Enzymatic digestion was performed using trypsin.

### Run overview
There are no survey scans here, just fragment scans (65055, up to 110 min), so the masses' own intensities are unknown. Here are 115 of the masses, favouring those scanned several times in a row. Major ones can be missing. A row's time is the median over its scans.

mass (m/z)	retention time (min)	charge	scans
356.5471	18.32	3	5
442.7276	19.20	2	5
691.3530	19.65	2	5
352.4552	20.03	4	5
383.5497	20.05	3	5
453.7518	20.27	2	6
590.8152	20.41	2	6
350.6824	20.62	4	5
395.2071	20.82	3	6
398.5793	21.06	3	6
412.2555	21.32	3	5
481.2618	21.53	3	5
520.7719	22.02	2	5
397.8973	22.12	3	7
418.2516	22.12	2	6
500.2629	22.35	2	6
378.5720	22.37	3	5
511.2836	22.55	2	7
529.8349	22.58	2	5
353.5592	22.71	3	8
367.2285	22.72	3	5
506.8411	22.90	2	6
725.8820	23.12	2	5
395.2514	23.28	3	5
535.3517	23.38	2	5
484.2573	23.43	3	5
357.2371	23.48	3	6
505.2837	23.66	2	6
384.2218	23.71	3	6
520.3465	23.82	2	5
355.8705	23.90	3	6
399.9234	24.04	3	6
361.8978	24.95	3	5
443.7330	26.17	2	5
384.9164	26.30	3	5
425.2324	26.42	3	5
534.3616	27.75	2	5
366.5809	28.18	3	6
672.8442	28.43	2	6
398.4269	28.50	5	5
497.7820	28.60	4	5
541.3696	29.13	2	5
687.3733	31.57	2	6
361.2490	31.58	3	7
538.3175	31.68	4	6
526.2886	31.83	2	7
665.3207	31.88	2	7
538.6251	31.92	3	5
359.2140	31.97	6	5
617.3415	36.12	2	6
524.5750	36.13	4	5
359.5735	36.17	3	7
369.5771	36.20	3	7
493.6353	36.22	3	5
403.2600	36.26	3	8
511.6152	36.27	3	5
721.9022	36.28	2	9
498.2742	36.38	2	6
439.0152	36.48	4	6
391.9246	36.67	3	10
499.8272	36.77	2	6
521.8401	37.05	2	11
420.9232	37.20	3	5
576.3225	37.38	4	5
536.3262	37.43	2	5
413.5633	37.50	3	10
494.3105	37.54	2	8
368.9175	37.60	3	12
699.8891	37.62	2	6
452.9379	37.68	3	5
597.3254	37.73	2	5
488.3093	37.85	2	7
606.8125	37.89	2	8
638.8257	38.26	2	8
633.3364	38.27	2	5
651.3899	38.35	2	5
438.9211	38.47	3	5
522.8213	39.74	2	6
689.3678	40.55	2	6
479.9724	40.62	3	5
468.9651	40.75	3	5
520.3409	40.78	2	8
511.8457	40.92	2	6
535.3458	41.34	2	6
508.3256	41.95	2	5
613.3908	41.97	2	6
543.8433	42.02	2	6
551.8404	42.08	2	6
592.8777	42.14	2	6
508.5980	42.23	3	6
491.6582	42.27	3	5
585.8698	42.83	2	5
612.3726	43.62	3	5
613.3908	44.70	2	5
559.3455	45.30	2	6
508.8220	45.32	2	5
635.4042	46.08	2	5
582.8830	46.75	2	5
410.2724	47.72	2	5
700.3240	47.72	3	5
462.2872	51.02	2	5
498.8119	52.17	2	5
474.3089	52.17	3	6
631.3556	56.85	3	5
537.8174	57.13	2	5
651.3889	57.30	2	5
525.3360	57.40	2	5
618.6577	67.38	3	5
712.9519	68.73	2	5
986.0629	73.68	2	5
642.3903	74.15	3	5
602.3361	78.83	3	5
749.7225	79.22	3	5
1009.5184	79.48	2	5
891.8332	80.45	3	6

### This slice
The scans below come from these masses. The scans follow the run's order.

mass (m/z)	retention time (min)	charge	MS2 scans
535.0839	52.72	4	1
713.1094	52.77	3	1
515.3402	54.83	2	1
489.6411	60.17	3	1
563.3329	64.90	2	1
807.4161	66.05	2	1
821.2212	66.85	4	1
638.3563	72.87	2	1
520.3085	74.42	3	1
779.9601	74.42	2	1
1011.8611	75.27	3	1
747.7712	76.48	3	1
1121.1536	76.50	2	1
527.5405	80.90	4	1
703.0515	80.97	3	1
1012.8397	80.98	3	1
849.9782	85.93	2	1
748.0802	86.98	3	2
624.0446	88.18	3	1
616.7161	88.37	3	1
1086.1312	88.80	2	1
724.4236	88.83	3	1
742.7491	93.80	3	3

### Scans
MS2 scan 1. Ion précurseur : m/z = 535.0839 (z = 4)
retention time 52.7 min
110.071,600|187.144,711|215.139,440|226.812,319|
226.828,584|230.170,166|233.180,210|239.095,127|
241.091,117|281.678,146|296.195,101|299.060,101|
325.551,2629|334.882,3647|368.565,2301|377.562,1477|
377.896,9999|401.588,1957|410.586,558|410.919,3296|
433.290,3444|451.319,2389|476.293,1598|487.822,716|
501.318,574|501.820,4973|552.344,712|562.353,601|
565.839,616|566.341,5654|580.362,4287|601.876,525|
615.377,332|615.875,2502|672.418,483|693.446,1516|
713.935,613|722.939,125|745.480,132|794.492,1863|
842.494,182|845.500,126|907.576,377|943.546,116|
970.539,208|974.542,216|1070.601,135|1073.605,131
Best candidate: [+304.2071]-K[+304.2071]AGHEVITIEK[+304.2071] 99%
Assigned peaks:
| m/z | ion |
|---|---|
| 110.071 | immonium H |
| 187.144 | int. IT-CO |
| 215.139 | int. IT |
| 281.678 | y2-H2O(2+) |
| 334.882 | b4(3+) |
| 377.896 | b5(3+) |
| 410.919 | b6(3+) |
| 433.290 | b3(2+) |
| 451.319 | y1 |
| 501.820 | b4(2+) |
| 562.353 | y2-H2O |
| 566.341 | b5(2+) |
| 580.362 | y2 |
| 615.875 | b6(2+) |
| 672.418 | b7(2+) |
| 693.446 | y3 |
| 713.935 | b8-H2O(2+) |
| 722.939 | b8(2+) |
| 794.492 | y4 |
| 907.576 | y5 |

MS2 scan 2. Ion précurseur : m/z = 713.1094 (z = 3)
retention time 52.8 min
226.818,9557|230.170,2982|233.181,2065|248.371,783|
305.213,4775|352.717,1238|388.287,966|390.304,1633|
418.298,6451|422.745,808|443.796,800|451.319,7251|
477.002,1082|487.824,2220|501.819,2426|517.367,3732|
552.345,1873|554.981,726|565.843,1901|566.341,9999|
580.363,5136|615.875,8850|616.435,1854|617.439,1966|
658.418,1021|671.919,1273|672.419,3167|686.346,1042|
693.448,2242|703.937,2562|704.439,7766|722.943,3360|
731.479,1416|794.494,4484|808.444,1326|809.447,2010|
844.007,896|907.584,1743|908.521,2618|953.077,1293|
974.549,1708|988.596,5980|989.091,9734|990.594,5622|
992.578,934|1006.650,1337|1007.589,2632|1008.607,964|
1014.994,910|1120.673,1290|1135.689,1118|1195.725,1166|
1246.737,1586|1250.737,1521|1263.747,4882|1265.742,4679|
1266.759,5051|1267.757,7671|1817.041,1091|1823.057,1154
Same neutral mass as scan 1, at another charge and at about the same time. The peaks in common include scan 1's b6(2+), b7(2+), b8(2+), y1, y2, y3, y4 and y5.
Best candidate: [+304.2071]-K[+304.2071]AGHEVITIEK[+304.2071] 99%
Assigned peaks:
| m/z | ion |
|---|---|
| 305.213 | tag ion |
| 451.319 | y1 |
| 501.819 | b4(2+) |
| 566.341 | b5(2+) |
| 580.363 | y2 |
| 615.875 | b6(2+) |
| 672.419 | b7(2+) |
| 693.448 | y3 |
| 722.943 | b8(2+) |
| 794.494 | y4 |
| 844.007 | b10(2+) |
| 907.584 | y5 |
| 1006.650 | y6 |
| 1135.689 | y7 |

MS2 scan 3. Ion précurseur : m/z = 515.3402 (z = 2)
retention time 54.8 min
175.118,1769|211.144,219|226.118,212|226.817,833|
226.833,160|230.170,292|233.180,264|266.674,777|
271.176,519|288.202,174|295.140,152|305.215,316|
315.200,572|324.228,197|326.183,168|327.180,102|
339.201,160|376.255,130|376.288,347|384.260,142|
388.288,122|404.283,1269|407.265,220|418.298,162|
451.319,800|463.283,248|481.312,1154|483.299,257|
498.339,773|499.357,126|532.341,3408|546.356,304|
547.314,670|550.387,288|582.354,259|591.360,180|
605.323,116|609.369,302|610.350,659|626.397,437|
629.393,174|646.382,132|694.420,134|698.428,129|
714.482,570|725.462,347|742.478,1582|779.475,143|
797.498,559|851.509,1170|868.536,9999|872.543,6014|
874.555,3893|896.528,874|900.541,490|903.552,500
Best candidate: [+304.2071]-VAGPLLR 95%
Assigned peaks:
| m/z | ion |
|---|---|
| 175.118 | y1 |
| 226.118 | int. AGP |
| 271.176 | y2-NH3 |
| 288.202 | y2 |
| 305.215 | tag ion |
| 324.228 | int. PLL |
| 339.201 | int. AGPL |
| 376.288 | a1 |
| 384.260 | y3-NH3 |
| 404.283 | b1 |
| 481.312 | y4-NH3 |
| 498.339 | y4 |
| 532.341 | b3 |
| 609.369 | y6-NH3 |
| 626.397 | y6 |
| 629.393 | b4 |
| 714.482 | a5 |
| 742.478 | b5 |

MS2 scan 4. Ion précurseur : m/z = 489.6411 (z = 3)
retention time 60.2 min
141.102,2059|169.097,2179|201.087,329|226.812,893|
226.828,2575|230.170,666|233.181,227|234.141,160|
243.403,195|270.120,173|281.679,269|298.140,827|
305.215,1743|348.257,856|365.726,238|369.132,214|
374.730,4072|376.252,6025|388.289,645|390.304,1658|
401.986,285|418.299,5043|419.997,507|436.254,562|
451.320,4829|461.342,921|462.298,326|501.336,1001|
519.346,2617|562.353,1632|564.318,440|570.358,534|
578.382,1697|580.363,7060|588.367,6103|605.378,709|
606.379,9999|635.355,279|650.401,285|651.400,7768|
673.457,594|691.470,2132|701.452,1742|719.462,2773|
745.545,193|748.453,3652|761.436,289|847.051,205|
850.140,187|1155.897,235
Best candidate: [+304.2071]-ITSIPAEK[+304.2071] 99%
Assigned peaks:
| m/z | ion |
|---|---|
| 141.102 | int. PA-CO |
| 169.097 | int. PA |
| 201.087 | int. AE |
| 281.679 | y2-H2O(2+) |
| 298.140 | int. PAE |
| 305.215 | tag ion |
| 365.726 | y4-H2O(2+) |
| 374.730 | y4(2+) |
| 390.304 | a1 |
| 418.299 | b1 |
| 451.320 | y1 |
| 501.336 | b2-H2O |
| 519.346 | b2 |
| 562.353 | y2-H2O |
| 578.382 | a3 |
| 580.363 | y2 |
| 588.367 | b3-H2O |
| 606.379 | b3 |
| 651.400 | y3 |
| 691.470 | a4 |
| 701.452 | b4-H2O |
| 719.462 | b4 |
| 748.453 | y4 |

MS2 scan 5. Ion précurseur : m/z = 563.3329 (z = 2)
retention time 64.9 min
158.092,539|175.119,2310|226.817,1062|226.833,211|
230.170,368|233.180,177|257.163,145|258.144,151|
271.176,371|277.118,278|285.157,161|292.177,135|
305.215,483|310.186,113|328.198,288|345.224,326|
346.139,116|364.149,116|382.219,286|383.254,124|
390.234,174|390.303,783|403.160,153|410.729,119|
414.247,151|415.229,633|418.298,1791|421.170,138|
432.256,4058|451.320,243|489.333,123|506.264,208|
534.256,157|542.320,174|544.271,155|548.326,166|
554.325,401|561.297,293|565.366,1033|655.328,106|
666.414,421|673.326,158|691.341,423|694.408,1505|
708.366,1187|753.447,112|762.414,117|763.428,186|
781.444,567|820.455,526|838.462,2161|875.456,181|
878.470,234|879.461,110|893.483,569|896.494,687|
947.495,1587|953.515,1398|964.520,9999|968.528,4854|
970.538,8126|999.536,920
Best candidate: [+304.2071]-IFESGLR 99%
Assigned peaks:
| m/z | ion |
|---|---|
| 158.092 | y1-NH3 |
| 175.119 | y1 |
| 258.144 | int. SGL |
| 271.176 | y2-NH3 |
| 305.215 | tag ion |
| 328.198 | y3-NH3 |
| 345.224 | y3 |
| 346.139 | int. FES-H2O |
| 364.149 | int. FES |
| 390.303 | a1 |
| 414.247 | y4-H2O |
| 415.229 | y4-NH3 |
| 418.298 | b1 |
| 421.170 | int. FESG |
| 432.256 | y4 |
| 544.271 | y5-NH3 |
| 554.325 | parent-H2O(2+) |
| 561.297 | y5 |
| 565.366 | b2 |
| 666.414 | a3 |
| 691.341 | y6-NH3 |
| 694.408 | b3 |
| 708.366 | y6 |
| 753.447 | a4 |
| 763.428 | b4-H2O |
| 781.444 | b4 |
| 820.455 | b5-H2O |
| 838.462 | b5 |

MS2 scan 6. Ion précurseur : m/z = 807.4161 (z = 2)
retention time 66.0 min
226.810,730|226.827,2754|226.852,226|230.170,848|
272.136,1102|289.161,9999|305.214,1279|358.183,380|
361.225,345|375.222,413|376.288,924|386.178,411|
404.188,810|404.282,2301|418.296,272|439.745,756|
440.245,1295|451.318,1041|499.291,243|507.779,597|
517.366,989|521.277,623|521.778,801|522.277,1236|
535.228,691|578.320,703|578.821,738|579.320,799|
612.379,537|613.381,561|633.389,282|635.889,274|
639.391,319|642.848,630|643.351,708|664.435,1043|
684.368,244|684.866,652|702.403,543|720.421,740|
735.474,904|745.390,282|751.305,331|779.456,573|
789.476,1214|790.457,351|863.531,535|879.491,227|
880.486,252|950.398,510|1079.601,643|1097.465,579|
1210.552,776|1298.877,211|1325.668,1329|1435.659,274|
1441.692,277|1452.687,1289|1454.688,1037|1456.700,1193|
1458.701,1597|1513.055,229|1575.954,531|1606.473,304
Best candidate: [+304.2071]-VLFAQSEMN[+0.9840]NR 99%
Assigned peaks:
| m/z | ion |
|---|---|
| 272.136 | y2-NH3 |
| 289.161 | y2 |
| 305.214 | tag ion |
| 376.288 | a1 |
| 386.178 | y3-H2O |
| 404.188 | y3 |
| 404.282 | b1 |
| 517.366 | b2 |
| 535.228 | y4 |
| 664.435 | b3 |
| 735.474 | b4 |
| 751.305 | y6 |
| 863.531 | b5 |
| 950.398 | y8 |
| 1079.601 | b7 |
| 1097.465 | y9 |
| 1210.552 | y10 |
| 1325.668 | b9 |

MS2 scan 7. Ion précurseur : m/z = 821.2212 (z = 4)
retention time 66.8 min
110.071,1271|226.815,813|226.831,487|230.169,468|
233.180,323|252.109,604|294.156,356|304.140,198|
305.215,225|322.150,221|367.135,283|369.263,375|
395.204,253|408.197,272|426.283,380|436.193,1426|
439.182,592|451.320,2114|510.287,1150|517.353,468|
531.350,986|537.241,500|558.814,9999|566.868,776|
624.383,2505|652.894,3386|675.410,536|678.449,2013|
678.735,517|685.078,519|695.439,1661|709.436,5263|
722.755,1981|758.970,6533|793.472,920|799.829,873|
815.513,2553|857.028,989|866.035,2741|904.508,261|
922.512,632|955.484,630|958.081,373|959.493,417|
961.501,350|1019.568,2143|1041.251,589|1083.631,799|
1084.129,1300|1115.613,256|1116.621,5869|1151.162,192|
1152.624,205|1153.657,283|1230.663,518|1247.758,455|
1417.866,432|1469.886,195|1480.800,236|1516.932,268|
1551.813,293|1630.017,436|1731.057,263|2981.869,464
Best candidate: [+304.2071]-K[+304.2071]GGPLADGIVITPSHNPPEDGGIK[+304.2071] 99%
Assigned peaks:
| m/z | ion |
|---|---|
| 110.071 | immonium H |
| 252.109 | int. HN |
| 304.140 | int. PSH-H2O |
| 305.215 | tag ion |
| 322.150 | int. PSH |
| 369.263 | b1(2+) |
| 426.283 | b3(2+) |
| 436.193 | int. PSHN |
| 439.182 | int. PPED |
| 451.320 | y1 |
| 510.287 | y7(2+) |
| 531.350 | b5(2+) |
| 558.814 | y8(2+) |
| 566.868 | b6(2+) |
| 624.383 | b7(2+) |
| 652.894 | b8(2+) |
| 678.449 | y4 |
| 709.436 | b9(2+) |
| 722.755 | b16(3+) |
| 758.970 | b10(2+) |
| 793.472 | y5 |
| 815.513 | b11(2+) |
| 857.028 | b12-H2O(2+) |
| 866.035 | b12(2+) |
| 904.508 | y6-H2O |
| 922.512 | y6 |
| 958.081 | b14(2+) |
| 1019.568 | y7 |
| 1083.631 | b16(2+) |
| 1084.129 | b16(2+)+i |
| 1116.621 | y8 |
| 1230.663 | y9 |
| 1247.758 | b7 |
| 1417.866 | b9 |
| 1516.932 | b10 |
| 1551.813 | y12 |
| 1630.017 | b11 |
| 1731.057 | b12 |

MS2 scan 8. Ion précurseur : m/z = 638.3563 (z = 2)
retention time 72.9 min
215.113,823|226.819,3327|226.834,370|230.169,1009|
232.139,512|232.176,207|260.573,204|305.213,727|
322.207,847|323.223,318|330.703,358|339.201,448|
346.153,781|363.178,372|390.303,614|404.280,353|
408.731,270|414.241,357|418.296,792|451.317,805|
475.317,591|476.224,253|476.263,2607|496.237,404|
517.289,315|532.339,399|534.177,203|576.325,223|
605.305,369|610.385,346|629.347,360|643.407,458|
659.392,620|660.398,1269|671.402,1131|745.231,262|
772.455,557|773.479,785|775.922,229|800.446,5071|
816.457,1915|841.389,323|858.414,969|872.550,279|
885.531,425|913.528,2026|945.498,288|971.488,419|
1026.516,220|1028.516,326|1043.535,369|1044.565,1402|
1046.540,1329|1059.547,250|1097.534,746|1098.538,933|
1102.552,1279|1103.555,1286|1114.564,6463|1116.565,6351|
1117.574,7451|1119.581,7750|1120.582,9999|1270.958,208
Best candidate: [+304.2071]-LN[-17.0265]GVELMGR 35%
Assigned peaks:
| m/z | ion |
|---|---|
| 215.113 | y2-NH3 |
| 232.139 | y2 |
| 305.213 | tag ion |
| 346.153 | y3-NH3 |
| 363.178 | y3 |
| 390.303 | a1 |
| 418.296 | b1 |
| 476.263 | y4 |
| 605.305 | y5 |
| 629.347 | parent-H2O(2+) |
| 643.407 | a4 |
| 671.402 | b4 |
| 800.446 | b5 |
| 841.389 | y8-NH3 |
| 858.414 | y8 |
| 885.531 | a6 |
| 913.528 | b6 |
| 1044.565 | b7 |

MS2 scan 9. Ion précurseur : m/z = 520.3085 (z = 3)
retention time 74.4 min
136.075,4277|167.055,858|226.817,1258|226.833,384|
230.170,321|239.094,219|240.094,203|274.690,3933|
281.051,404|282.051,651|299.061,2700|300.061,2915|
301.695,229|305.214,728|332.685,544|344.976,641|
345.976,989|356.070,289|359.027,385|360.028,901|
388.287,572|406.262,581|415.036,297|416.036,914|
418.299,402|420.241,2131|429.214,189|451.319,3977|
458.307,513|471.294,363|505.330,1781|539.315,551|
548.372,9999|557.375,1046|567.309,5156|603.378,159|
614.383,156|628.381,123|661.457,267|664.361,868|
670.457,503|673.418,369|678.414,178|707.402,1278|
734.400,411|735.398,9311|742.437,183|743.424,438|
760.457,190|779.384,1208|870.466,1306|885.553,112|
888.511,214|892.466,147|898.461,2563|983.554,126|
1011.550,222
Best candidate: [+304.2071]-DFPAYLPK[+304.2071] 99%
Assigned peaks:
| m/z | ion |
|---|---|
| 136.075 | immonium Y |
| 274.690 | y2(2+) |
| 305.214 | tag ion |
| 420.241 | b1 |
| 451.319 | y1 |
| 539.315 | a2 |
| 548.372 | y2 |
| 567.309 | b2 |
| 661.457 | y3 |
| 664.361 | b3 |
| 707.402 | a4 |
| 735.398 | b4 |
| 870.466 | a5 |
| 898.461 | b5 |
| 983.554 | a6 |
| 1011.550 | b6 |

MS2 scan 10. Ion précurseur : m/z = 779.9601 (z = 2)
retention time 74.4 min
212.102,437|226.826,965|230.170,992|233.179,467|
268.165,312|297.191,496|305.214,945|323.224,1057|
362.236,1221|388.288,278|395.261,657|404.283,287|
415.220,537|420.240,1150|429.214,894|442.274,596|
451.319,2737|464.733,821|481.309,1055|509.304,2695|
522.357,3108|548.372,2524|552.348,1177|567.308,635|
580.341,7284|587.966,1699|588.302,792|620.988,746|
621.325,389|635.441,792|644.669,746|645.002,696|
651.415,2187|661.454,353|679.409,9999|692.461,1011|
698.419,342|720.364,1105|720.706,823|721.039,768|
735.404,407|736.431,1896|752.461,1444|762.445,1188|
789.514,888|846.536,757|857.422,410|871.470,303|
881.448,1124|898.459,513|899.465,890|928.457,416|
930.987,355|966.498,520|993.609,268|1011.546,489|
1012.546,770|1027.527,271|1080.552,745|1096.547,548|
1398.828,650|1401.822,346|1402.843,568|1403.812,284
The same neutral mass as scan 9, in a different charge state and at about the same time. Recurring here: that scan's b1, b2, b4, b5, b6, y1, y2 and y3.
Best candidate: [+304.2071]-DFPAYLPK[+304.2071] 90%
Assigned peaks:
| m/z | ion |
|---|---|
| 305.214 | tag ion |
| 420.240 | b1 |
| 451.319 | y1 |
| 548.372 | y2 |
| 567.308 | b2 |
| 661.454 | y3 |
| 735.404 | b4 |
| 898.459 | b5 |
| 1011.546 | b6 |

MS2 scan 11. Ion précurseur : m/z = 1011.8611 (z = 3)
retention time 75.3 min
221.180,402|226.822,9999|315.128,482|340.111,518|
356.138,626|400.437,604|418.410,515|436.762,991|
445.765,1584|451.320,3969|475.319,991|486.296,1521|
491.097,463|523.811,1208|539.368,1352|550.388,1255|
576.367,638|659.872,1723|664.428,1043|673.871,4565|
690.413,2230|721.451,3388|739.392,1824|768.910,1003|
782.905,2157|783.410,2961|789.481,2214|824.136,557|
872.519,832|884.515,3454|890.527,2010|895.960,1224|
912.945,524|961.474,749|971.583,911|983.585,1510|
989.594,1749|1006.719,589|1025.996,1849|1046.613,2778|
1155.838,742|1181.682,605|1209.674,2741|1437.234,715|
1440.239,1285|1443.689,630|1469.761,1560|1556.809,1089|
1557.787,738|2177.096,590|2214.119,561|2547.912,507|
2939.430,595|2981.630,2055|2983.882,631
Best candidate: [+304.2071]-GLTNVTVGYHMSPEMEVYGNVK[+304.2071] 99%
Assigned peaks:
| m/z | ion |
|---|---|
| 356.138 | int. HMS |
| 451.320 | y1 |
| 475.319 | b2 |
| 550.388 | y2 |
| 576.367 | b3 |
| 664.428 | y3 |
| 673.871 | b10(2+) |
| 690.413 | b4 |
| 721.451 | y4 |
| 739.392 | b11(2+) |
| 782.905 | b12(2+) |
| 783.410 | b12(2+)+i |
| 789.481 | b5 |
| 872.519 | b6-H2O |
| 884.515 | y5 |
| 890.527 | b6 |
| 895.960 | b14(2+) |
| 912.945 | y13(2+) |
| 961.474 | b15(2+) |
| 971.583 | b7-H2O |
| 983.585 | y6 |
| 989.594 | b7 |
| 1025.996 | b16(2+) |
| 1046.613 | b8 |
| 1181.682 | a9 |
| 1209.674 | b9 |
| 1469.761 | y10 |
| 1556.809 | y11 |

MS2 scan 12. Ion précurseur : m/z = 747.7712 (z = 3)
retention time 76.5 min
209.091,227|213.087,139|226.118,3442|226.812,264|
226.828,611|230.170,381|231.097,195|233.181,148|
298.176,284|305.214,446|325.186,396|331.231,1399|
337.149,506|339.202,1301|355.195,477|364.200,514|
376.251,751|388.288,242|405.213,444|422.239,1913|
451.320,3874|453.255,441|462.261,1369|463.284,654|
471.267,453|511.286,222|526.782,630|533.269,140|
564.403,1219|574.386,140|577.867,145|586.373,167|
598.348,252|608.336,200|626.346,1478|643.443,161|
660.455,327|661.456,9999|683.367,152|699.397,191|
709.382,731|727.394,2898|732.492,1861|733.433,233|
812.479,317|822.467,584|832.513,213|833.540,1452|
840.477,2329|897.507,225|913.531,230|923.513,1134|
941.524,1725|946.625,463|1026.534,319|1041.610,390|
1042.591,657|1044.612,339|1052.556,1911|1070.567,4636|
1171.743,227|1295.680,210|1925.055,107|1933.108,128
Best candidate: [+304.2071]-ASYTLTEPQLTAPLK[+304.2071] 99%
Assigned peaks:
| m/z | ion |
|---|---|
| 213.087 | int. TE-H2O |
| 226.118 | int. PQ |
| 231.097 | int. TE |
| 305.214 | tag ion |
| 331.231 | y3(2+) |
| 339.202 | int. PQL |
| 376.251 | b1 |
| 451.320 | y1 |
| 463.284 | b2 |
| 511.286 | int. PQLTA |
| 564.403 | y2 |
| 586.373 | y8(2+) |
| 598.348 | a3 |
| 608.336 | b3-H2O |
| 626.346 | b3 |
| 643.443 | y3-H2O |
| 661.456 | y3 |
| 699.397 | a4 |
| 709.382 | b4-H2O |
| 727.394 | b4 |
| 732.492 | y4 |
| 812.479 | a5 |
| 822.467 | b5-H2O |
| 833.540 | y5 |
| 840.477 | b5 |
| 913.531 | a6 |
| 923.513 | b6-H2O |
| 941.524 | b6 |
| 946.625 | y6 |
| 1052.556 | b7-H2O |
| 1070.567 | b7 |
| 1171.743 | y8 |
| 1295.680 | b9 |

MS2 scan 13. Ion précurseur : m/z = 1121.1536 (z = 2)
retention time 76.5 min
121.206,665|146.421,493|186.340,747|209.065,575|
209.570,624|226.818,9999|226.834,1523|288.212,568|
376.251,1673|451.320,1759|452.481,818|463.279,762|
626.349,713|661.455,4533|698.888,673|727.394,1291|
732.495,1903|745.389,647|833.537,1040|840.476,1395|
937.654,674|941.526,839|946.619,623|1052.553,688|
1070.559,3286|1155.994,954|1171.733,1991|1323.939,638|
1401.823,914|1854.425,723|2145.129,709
Same neutral mass as scan 12, at another charge and at about the same time. Shared peaks include that scan's b6, b7, y1, y3, y4, y5, y6 and y8.
Best candidate: [+304.2071]-ASYTLTEPQLTAPLK[+304.2071] 99%
Assigned peaks:
| m/z | ion |
|---|---|
| 376.251 | b1 |
| 451.320 | y1 |
| 463.279 | b2 |
| 626.349 | b3 |
| 661.455 | y3 |
| 727.394 | b4 |
| 732.495 | y4 |
| 833.537 | y5 |
| 840.476 | b5 |
| 941.526 | b6 |
| 946.619 | y6 |
| 1052.553 | b7-H2O |
| 1070.559 | b7 |
| 1171.733 | y8 |
| 1401.823 | y10 |

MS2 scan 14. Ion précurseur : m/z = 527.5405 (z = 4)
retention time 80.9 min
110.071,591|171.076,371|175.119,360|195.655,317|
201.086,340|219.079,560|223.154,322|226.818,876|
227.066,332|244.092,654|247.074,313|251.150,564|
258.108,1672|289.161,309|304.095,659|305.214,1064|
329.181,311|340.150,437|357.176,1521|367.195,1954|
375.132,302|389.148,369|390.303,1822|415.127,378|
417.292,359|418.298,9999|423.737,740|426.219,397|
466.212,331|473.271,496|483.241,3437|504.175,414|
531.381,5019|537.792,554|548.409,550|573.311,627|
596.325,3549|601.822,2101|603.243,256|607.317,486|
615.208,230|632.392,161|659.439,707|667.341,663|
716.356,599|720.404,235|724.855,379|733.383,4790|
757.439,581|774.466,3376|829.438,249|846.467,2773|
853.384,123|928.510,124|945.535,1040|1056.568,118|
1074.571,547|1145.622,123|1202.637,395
Best candidate: [+304.2071]-ILQDMGAEVIHLGHNR 99%
Assigned peaks:
| m/z | ion |
|---|---|
| 110.071 | immonium H |
| 175.119 | y1 |
| 201.086 | int. AE |
| 219.079 | int. DM-CO |
| 223.154 | int. IH-CO |
| 244.092 | int. QD |
| 247.074 | int. DM |
| 251.150 | int. IH |
| 258.108 | int. GAE |
| 289.161 | y2 |
| 304.095 | int. DMG |
| 305.214 | tag ion |
| 357.176 | int. LQD |
| 367.195 | y6(2+) |
| 375.132 | int. QDM |
| 389.148 | int. MGAE |
| 390.303 | a1 |
| 418.298 | b1 |
| 423.737 | y7(2+) |
| 426.219 | y3 |
| 466.212 | y4-NH3 |
| 473.271 | y8(2+) |
| 483.241 | y4 |
| 531.381 | b2 |
| 537.792 | y9(2+) |
| 573.311 | y10(2+) |
| 596.325 | y5 |
| 601.822 | y11(2+) |
| 659.439 | b3 |
| 667.341 | y12(2+) |
| 716.356 | y6-NH3 |
| 724.855 | y13(2+) |
| 733.383 | y6 |
| 757.439 | b4-NH3 |
| 774.466 | b4 |
| 829.438 | y7-NH3 |
| 846.467 | y7 |
| 928.510 | y8-NH3 |
| 945.535 | y8 |
| 1056.568 | y9-H2O |
| 1074.571 | y9 |
| 1145.622 | y10 |
| 1202.637 | y11 |

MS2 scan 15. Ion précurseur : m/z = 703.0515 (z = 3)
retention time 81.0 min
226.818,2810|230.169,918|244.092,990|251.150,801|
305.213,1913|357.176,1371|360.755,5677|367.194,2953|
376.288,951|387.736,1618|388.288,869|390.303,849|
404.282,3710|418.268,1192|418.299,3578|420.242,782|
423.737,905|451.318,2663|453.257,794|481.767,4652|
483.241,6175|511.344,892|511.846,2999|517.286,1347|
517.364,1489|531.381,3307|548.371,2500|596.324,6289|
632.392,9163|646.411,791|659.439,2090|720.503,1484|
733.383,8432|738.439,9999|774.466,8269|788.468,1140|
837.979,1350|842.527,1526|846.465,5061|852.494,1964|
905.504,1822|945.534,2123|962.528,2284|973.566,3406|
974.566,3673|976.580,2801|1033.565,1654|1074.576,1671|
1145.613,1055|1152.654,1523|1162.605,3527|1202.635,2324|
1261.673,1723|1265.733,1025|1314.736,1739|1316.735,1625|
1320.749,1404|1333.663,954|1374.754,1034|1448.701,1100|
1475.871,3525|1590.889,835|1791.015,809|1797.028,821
The same neutral mass as scan 14, at another charge and at about the same time. Shared peaks include that scan's y6, y6(2+), y7, y7(2+), y8, y9, y10 and y11.
Best candidate: [+304.2071]-ILQDMGAEVIHLGHNR 99%
Assigned peaks:
| m/z | ion |
|---|---|
| 244.092 | int. QD |
| 251.150 | int. IH |
| 305.213 | tag ion |
| 357.176 | int. LQD |
| 367.194 | y6(2+) |
| 390.303 | a1 |
| 418.299 | b1 |
| 423.737 | y7(2+) |
| 483.241 | y4 |
| 531.381 | b2 |
| 596.324 | y5 |
| 659.439 | b3 |
| 733.383 | y6 |
| 774.466 | b4 |
| 846.465 | y7 |
| 905.504 | b5 |
| 945.534 | y8 |
| 962.528 | b6 |
| 1033.565 | b7 |
| 1074.576 | y9 |
| 1145.613 | y10 |
| 1162.605 | b8 |
| 1202.635 | y11 |
| 1261.673 | b9 |
| 1333.663 | y12 |
| 1374.754 | b10 |
| 1448.701 | y13 |
Further peaks fit a co-eluting peptide: [+304.2071]-VLDPLLTTDDLRK[+304.2071] (3+), giving y1 451.318, b2 517.364, b3 632.392, y3 720.503, b5 842.527, y7 1152.654, y8 1265.733, y10 1475.871, y11 1590.889

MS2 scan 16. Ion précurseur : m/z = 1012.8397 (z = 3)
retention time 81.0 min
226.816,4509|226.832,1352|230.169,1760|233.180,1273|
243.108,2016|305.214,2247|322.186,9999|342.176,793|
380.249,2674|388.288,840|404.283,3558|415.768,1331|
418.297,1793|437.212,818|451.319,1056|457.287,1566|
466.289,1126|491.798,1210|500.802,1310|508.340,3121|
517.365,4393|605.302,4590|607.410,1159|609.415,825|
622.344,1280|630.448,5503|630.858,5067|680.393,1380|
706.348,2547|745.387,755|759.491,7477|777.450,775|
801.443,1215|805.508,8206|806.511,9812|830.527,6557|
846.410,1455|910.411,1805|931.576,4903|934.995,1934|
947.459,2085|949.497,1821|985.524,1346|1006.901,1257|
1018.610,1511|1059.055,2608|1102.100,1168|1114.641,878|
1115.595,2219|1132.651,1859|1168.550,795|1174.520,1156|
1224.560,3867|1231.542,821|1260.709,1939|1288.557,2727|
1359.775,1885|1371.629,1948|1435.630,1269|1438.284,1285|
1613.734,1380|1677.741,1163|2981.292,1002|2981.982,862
Best candidate: [+304.2071]-VLIEATSNQVNQFGGYTGM[+15.9949]TPADFR 99%
Assigned peaks:
| m/z | ion |
|---|---|
| 243.108 | int. NQ |
| 305.214 | tag ion |
| 322.186 | y2 |
| 342.176 | int. NQV |
| 404.283 | b1 |
| 437.212 | y3 |
| 517.365 | b2 |
| 605.302 | y5 |
| 630.448 | b3 |
| 706.348 | y6 |
| 759.491 | b4 |
| 830.527 | b5 |
| 846.410 | y8-CH4SO |
| 910.411 | y8 |
| 931.576 | b6 |
| 947.459 | y9-CH4SO |
| 1018.610 | b7 |
| 1114.641 | b8-H2O |
| 1132.651 | b8 |
| 1174.520 | y10 |
| 1224.560 | y12-CH4SO |
| 1231.542 | y11 |
| 1260.709 | b9 |
| 1288.557 | y12 |
| 1359.775 | b10 |
| 1371.629 | y13-CH4SO |
| 1435.630 | y13 |
| 1613.734 | y15-CH4SO |
| 1677.741 | y15 |

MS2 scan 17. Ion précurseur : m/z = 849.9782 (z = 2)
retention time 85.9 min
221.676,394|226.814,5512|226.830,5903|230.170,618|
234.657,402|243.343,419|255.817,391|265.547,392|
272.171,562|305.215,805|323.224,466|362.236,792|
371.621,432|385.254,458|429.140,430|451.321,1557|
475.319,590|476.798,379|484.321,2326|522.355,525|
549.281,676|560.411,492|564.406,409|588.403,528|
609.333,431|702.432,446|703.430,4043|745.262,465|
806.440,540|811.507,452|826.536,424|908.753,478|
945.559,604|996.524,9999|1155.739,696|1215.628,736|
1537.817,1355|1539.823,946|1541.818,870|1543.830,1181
Best candidate: [+304.2071]-GLLDPNWDVLPR 99%
Assigned peaks:
| m/z | ion |
|---|---|
| 272.171 | y2 |
| 305.215 | tag ion |
| 362.236 | b1 |
| 385.254 | y3 |
| 475.319 | b2 |
| 484.321 | y4 |
| 560.411 | a3 |
| 588.403 | b3 |
| 703.430 | b4 |
| 996.524 | y8 |
| 1215.628 | b8 |

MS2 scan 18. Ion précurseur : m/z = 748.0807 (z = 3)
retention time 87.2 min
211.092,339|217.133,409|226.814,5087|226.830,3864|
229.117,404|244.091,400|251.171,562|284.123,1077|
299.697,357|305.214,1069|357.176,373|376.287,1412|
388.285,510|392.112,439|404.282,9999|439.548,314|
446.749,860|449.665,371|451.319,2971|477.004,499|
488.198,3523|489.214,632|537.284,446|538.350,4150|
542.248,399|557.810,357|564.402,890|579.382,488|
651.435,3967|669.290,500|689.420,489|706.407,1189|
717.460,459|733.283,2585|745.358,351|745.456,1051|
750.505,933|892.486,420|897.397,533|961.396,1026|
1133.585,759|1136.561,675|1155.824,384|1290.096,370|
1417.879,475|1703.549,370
Best candidate: [+304.2071]-VPPFM[+15.9949]EDLDQVLSK[+304.2071] 99%
Assigned peaks:
| m/z | ion |
|---|---|
| 229.117 | int. DL |
| 244.091 | int. DQ |
| 305.214 | tag ion |
| 357.176 | int. LDQ |
| 376.287 | a1 |
| 392.112 | int. M[+15.9949]ED |
| 404.282 | b1 |
| 451.319 | y1 |
| 489.214 | int. PPFM[+15.9949] |
| 538.350 | y2 |
| 651.435 | y3 |
| 717.460 | a4 |
| 733.283 | int. PPFM[+15.9949]ED |
| 745.456 | b4 |
| 750.505 | y4 |
| 892.486 | b5 |
| 1136.561 | b7 |

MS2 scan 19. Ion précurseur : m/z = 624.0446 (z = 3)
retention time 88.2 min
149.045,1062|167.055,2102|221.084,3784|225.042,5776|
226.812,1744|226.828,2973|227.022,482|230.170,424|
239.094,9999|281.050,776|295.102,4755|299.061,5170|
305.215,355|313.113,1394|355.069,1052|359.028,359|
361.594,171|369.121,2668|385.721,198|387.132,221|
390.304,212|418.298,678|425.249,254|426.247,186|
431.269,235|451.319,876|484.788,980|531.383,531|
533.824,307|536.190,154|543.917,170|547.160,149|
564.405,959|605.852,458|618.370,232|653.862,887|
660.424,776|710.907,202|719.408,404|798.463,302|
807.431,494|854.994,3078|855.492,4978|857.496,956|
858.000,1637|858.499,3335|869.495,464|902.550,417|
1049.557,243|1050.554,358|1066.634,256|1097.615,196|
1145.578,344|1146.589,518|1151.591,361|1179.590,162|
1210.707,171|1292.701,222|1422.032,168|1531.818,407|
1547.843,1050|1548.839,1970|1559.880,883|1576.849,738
Best candidate: [+304.2071]-ILEIEGLPDLK[+304.2071] with a sodium ion in place of a proton (+21.982 Da) (unlocalised) 40%
Assigned peaks:
| m/z | ion |
|---|---|
| 305.215 | tag ion |
| 390.304 | a1 |
| 418.298 | b1 |
| 451.319 | y1 |
| 484.788 | y6(2+) |
| 531.383 | b2 |
| 564.405 | y2 |
| 605.852 | y8(2+) |
| 618.370 | parent-NH3(3+) |
| 660.424 | b3 |
| 798.463 | y4 |
| 902.550 | b5 |
| 1097.615 | y7 |
| 1210.707 | y8 |

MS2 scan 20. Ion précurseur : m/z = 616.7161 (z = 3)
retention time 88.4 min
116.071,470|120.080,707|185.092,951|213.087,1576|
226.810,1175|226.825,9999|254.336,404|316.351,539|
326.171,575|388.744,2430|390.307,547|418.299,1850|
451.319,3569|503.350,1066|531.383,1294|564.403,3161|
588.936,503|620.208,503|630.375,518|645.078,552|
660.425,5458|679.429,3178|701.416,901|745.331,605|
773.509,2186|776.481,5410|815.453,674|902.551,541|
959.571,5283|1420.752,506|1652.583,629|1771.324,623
Best candidate: [+304.2071]-ILEIEGLPDLK[+304.2071] 99%
Assigned peaks:
| m/z | ion |
|---|---|
| 185.092 | int. PD-CO |
| 213.087 | int. PD |
| 326.171 | int. LPD |
| 388.744 | y4(2+) |
| 390.307 | a1 |
| 418.299 | b1 |
| 451.319 | y1 |
| 531.383 | b2 |
| 564.403 | y2 |
| 660.425 | b3 |
| 679.429 | y3 |
| 773.509 | b4 |
| 776.481 | y4 |
| 902.551 | b5 |
| 959.571 | b6 |

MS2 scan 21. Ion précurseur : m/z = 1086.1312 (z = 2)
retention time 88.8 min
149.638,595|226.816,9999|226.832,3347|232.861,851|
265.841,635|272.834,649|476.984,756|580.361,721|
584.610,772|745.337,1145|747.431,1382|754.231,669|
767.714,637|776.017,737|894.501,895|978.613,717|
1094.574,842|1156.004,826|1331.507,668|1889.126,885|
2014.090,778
Best candidate: [+304.2071]-TNVQFEAVATLLEK[+304.2071] 90%
Assigned peaks:
| m/z | ion |
|---|---|
| 580.361 | y2 |
| 747.431 | b4 |
| 894.501 | b5 |
| 978.613 | y6 |
| 1094.574 | b7 |

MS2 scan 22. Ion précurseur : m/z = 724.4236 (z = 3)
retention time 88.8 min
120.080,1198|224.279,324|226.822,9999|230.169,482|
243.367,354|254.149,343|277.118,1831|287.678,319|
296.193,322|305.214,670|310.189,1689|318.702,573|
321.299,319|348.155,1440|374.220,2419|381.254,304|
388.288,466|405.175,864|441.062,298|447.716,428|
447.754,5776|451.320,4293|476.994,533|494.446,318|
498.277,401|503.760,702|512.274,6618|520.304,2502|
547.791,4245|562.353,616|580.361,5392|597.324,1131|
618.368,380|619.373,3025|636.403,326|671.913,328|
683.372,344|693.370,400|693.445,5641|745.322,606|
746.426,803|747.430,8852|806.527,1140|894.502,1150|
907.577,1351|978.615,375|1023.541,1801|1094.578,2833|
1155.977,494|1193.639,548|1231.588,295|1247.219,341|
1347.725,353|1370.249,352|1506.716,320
The same neutral mass as scan 21, at another charge and at about the same time. The peaks in common include that scan's b4, b5, b7, y2 and y6.
Best candidate: [+304.2071]-TNVQFEAVATLLEK[+304.2071] 99%
Assigned peaks:
| m/z | ion |
|---|---|
| 120.080 | immonium F |
| 277.118 | int. FE |
| 305.214 | tag ion |
| 348.155 | int. FEA |
| 405.175 | int. QFE |
| 451.320 | y1 |
| 520.304 | b2 |
| 562.353 | y2-H2O |
| 580.361 | y2 |
| 619.373 | b3 |
| 693.445 | y3 |
| 747.430 | b4 |
| 806.527 | y4 |
| 894.502 | b5 |
| 907.577 | y5 |
| 978.615 | y6 |
| 1023.541 | b6 |
| 1094.578 | b7 |
| 1193.639 | b8 |
| 1347.725 | b10-H2O |

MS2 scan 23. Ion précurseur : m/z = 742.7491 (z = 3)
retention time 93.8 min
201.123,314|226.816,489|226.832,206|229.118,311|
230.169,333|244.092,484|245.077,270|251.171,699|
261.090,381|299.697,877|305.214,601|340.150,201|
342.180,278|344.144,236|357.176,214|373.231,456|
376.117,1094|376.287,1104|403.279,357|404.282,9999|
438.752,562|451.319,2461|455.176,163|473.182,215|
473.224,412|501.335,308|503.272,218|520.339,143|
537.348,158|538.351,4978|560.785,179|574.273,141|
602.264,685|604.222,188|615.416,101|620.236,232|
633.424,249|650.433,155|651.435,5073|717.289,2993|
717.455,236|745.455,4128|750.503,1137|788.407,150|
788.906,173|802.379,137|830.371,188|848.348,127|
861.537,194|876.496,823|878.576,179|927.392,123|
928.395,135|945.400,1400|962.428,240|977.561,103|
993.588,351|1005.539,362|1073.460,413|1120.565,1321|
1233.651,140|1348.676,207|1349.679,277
Compared with scan 18, this peptide measures about 15.99 Da lighter. The peaks in common include scan 18's b1, b4, y1, y2, y3 and y4. Moved by the same mass: scan 18's b5 to 876.496, b7 to 1120.565.
Best candidate: [+304.2071]-VPPFMEDLDQVLSK[+304.2071] 99%
Assigned peaks:
| m/z | ion |
|---|---|
| 201.123 | int. LS |
| 229.118 | int. DL |
| 244.092 | int. DQ |
| 245.077 | int. ED |
| 261.090 | int. ME |
| 305.214 | tag ion |
| 342.180 | int. PPF |
| 344.144 | int. DLD |
| 357.176 | int. LDQ |
| 376.117 | int. MED |
| 376.287 | a1 |
| 404.282 | b1 |
| 451.319 | y1 |
| 473.224 | int. PPFM |
| 501.335 | b2 |
| 520.339 | y2-H2O |
| 538.351 | y2 |
| 602.264 | int. PPFME |
| 620.236 | int. PFMED |
| 633.424 | y3-H2O |
| 651.435 | y3 |
| 717.289 | int. PPFMED |
| 745.455 | b4 |
| 750.503 | y4 |
| 861.537 | y5-NH3 |
| 876.496 | b5 |
| 993.588 | y6 |
| 1005.539 | b6 |
| 1120.565 | b7 |
| 1233.651 | b8 |
| 1348.676 | b9 |
| 1349.679 | b9+i |

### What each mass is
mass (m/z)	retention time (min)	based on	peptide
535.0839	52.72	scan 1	[+304.2071]-K[+304.2071]AGHEVITIEK[+304.2071]
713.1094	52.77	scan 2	[+304.2071]-K[+304.2071]AGHEVITIEK[+304.2071]
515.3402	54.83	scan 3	[+304.2071]-VAGPLLR
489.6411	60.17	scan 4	[+304.2071]-ITSIPAEK[+304.2071]
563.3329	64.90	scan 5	[+304.2071]-IFESGLR
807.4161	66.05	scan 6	[+304.2071]-VLFAQSEMN[+0.9840]NR
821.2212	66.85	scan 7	[+304.2071]-K[+304.2071]GGPLADGIVITPSHNPPEDGGIK[+304.2071]
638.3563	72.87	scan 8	[+304.2071]-LN[-17.0265]GVELMGR (only a guess)
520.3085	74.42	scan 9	[+304.2071]-DFPAYLPK[+304.2071]
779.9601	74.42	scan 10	[+304.2071]-DFPAYLPK[+304.2071]
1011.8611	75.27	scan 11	[+304.2071]-GLTNVTVGYHMSPEMEVYGNVK[+304.2071]
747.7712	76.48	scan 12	[+304.2071]-ASYTLTEPQLTAPLK[+304.2071]
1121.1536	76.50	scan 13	[+304.2071]-ASYTLTEPQLTAPLK[+304.2071]
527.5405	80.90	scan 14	[+304.2071]-ILQDMGAEVIHLGHNR
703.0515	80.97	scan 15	[+304.2071]-ILQDMGAEVIHLGHNR
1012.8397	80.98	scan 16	[+304.2071]-VLIEATSNQVNQFGGYTGM[+15.9949]TPADFR
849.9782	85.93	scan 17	[+304.2071]-GLLDPNWDVLPR
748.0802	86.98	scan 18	[+304.2071]-VPPFM[+15.9949]EDLDQVLSK[+304.2071]
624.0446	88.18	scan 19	[+304.2071]-ILEIEGLPDLK[+304.2071] with a sodium ion in place of a proton (+21.982 Da) (unlocalised) (only a guess)
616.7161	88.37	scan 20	[+304.2071]-ILEIEGLPDLK[+304.2071]
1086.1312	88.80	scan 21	[+304.2071]-TNVQFEAVATLLEK[+304.2071]
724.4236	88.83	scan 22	[+304.2071]-TNVQFEAVATLLEK[+304.2071]
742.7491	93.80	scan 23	[+304.2071]-VPPFMEDLDQVLSK[+304.2071]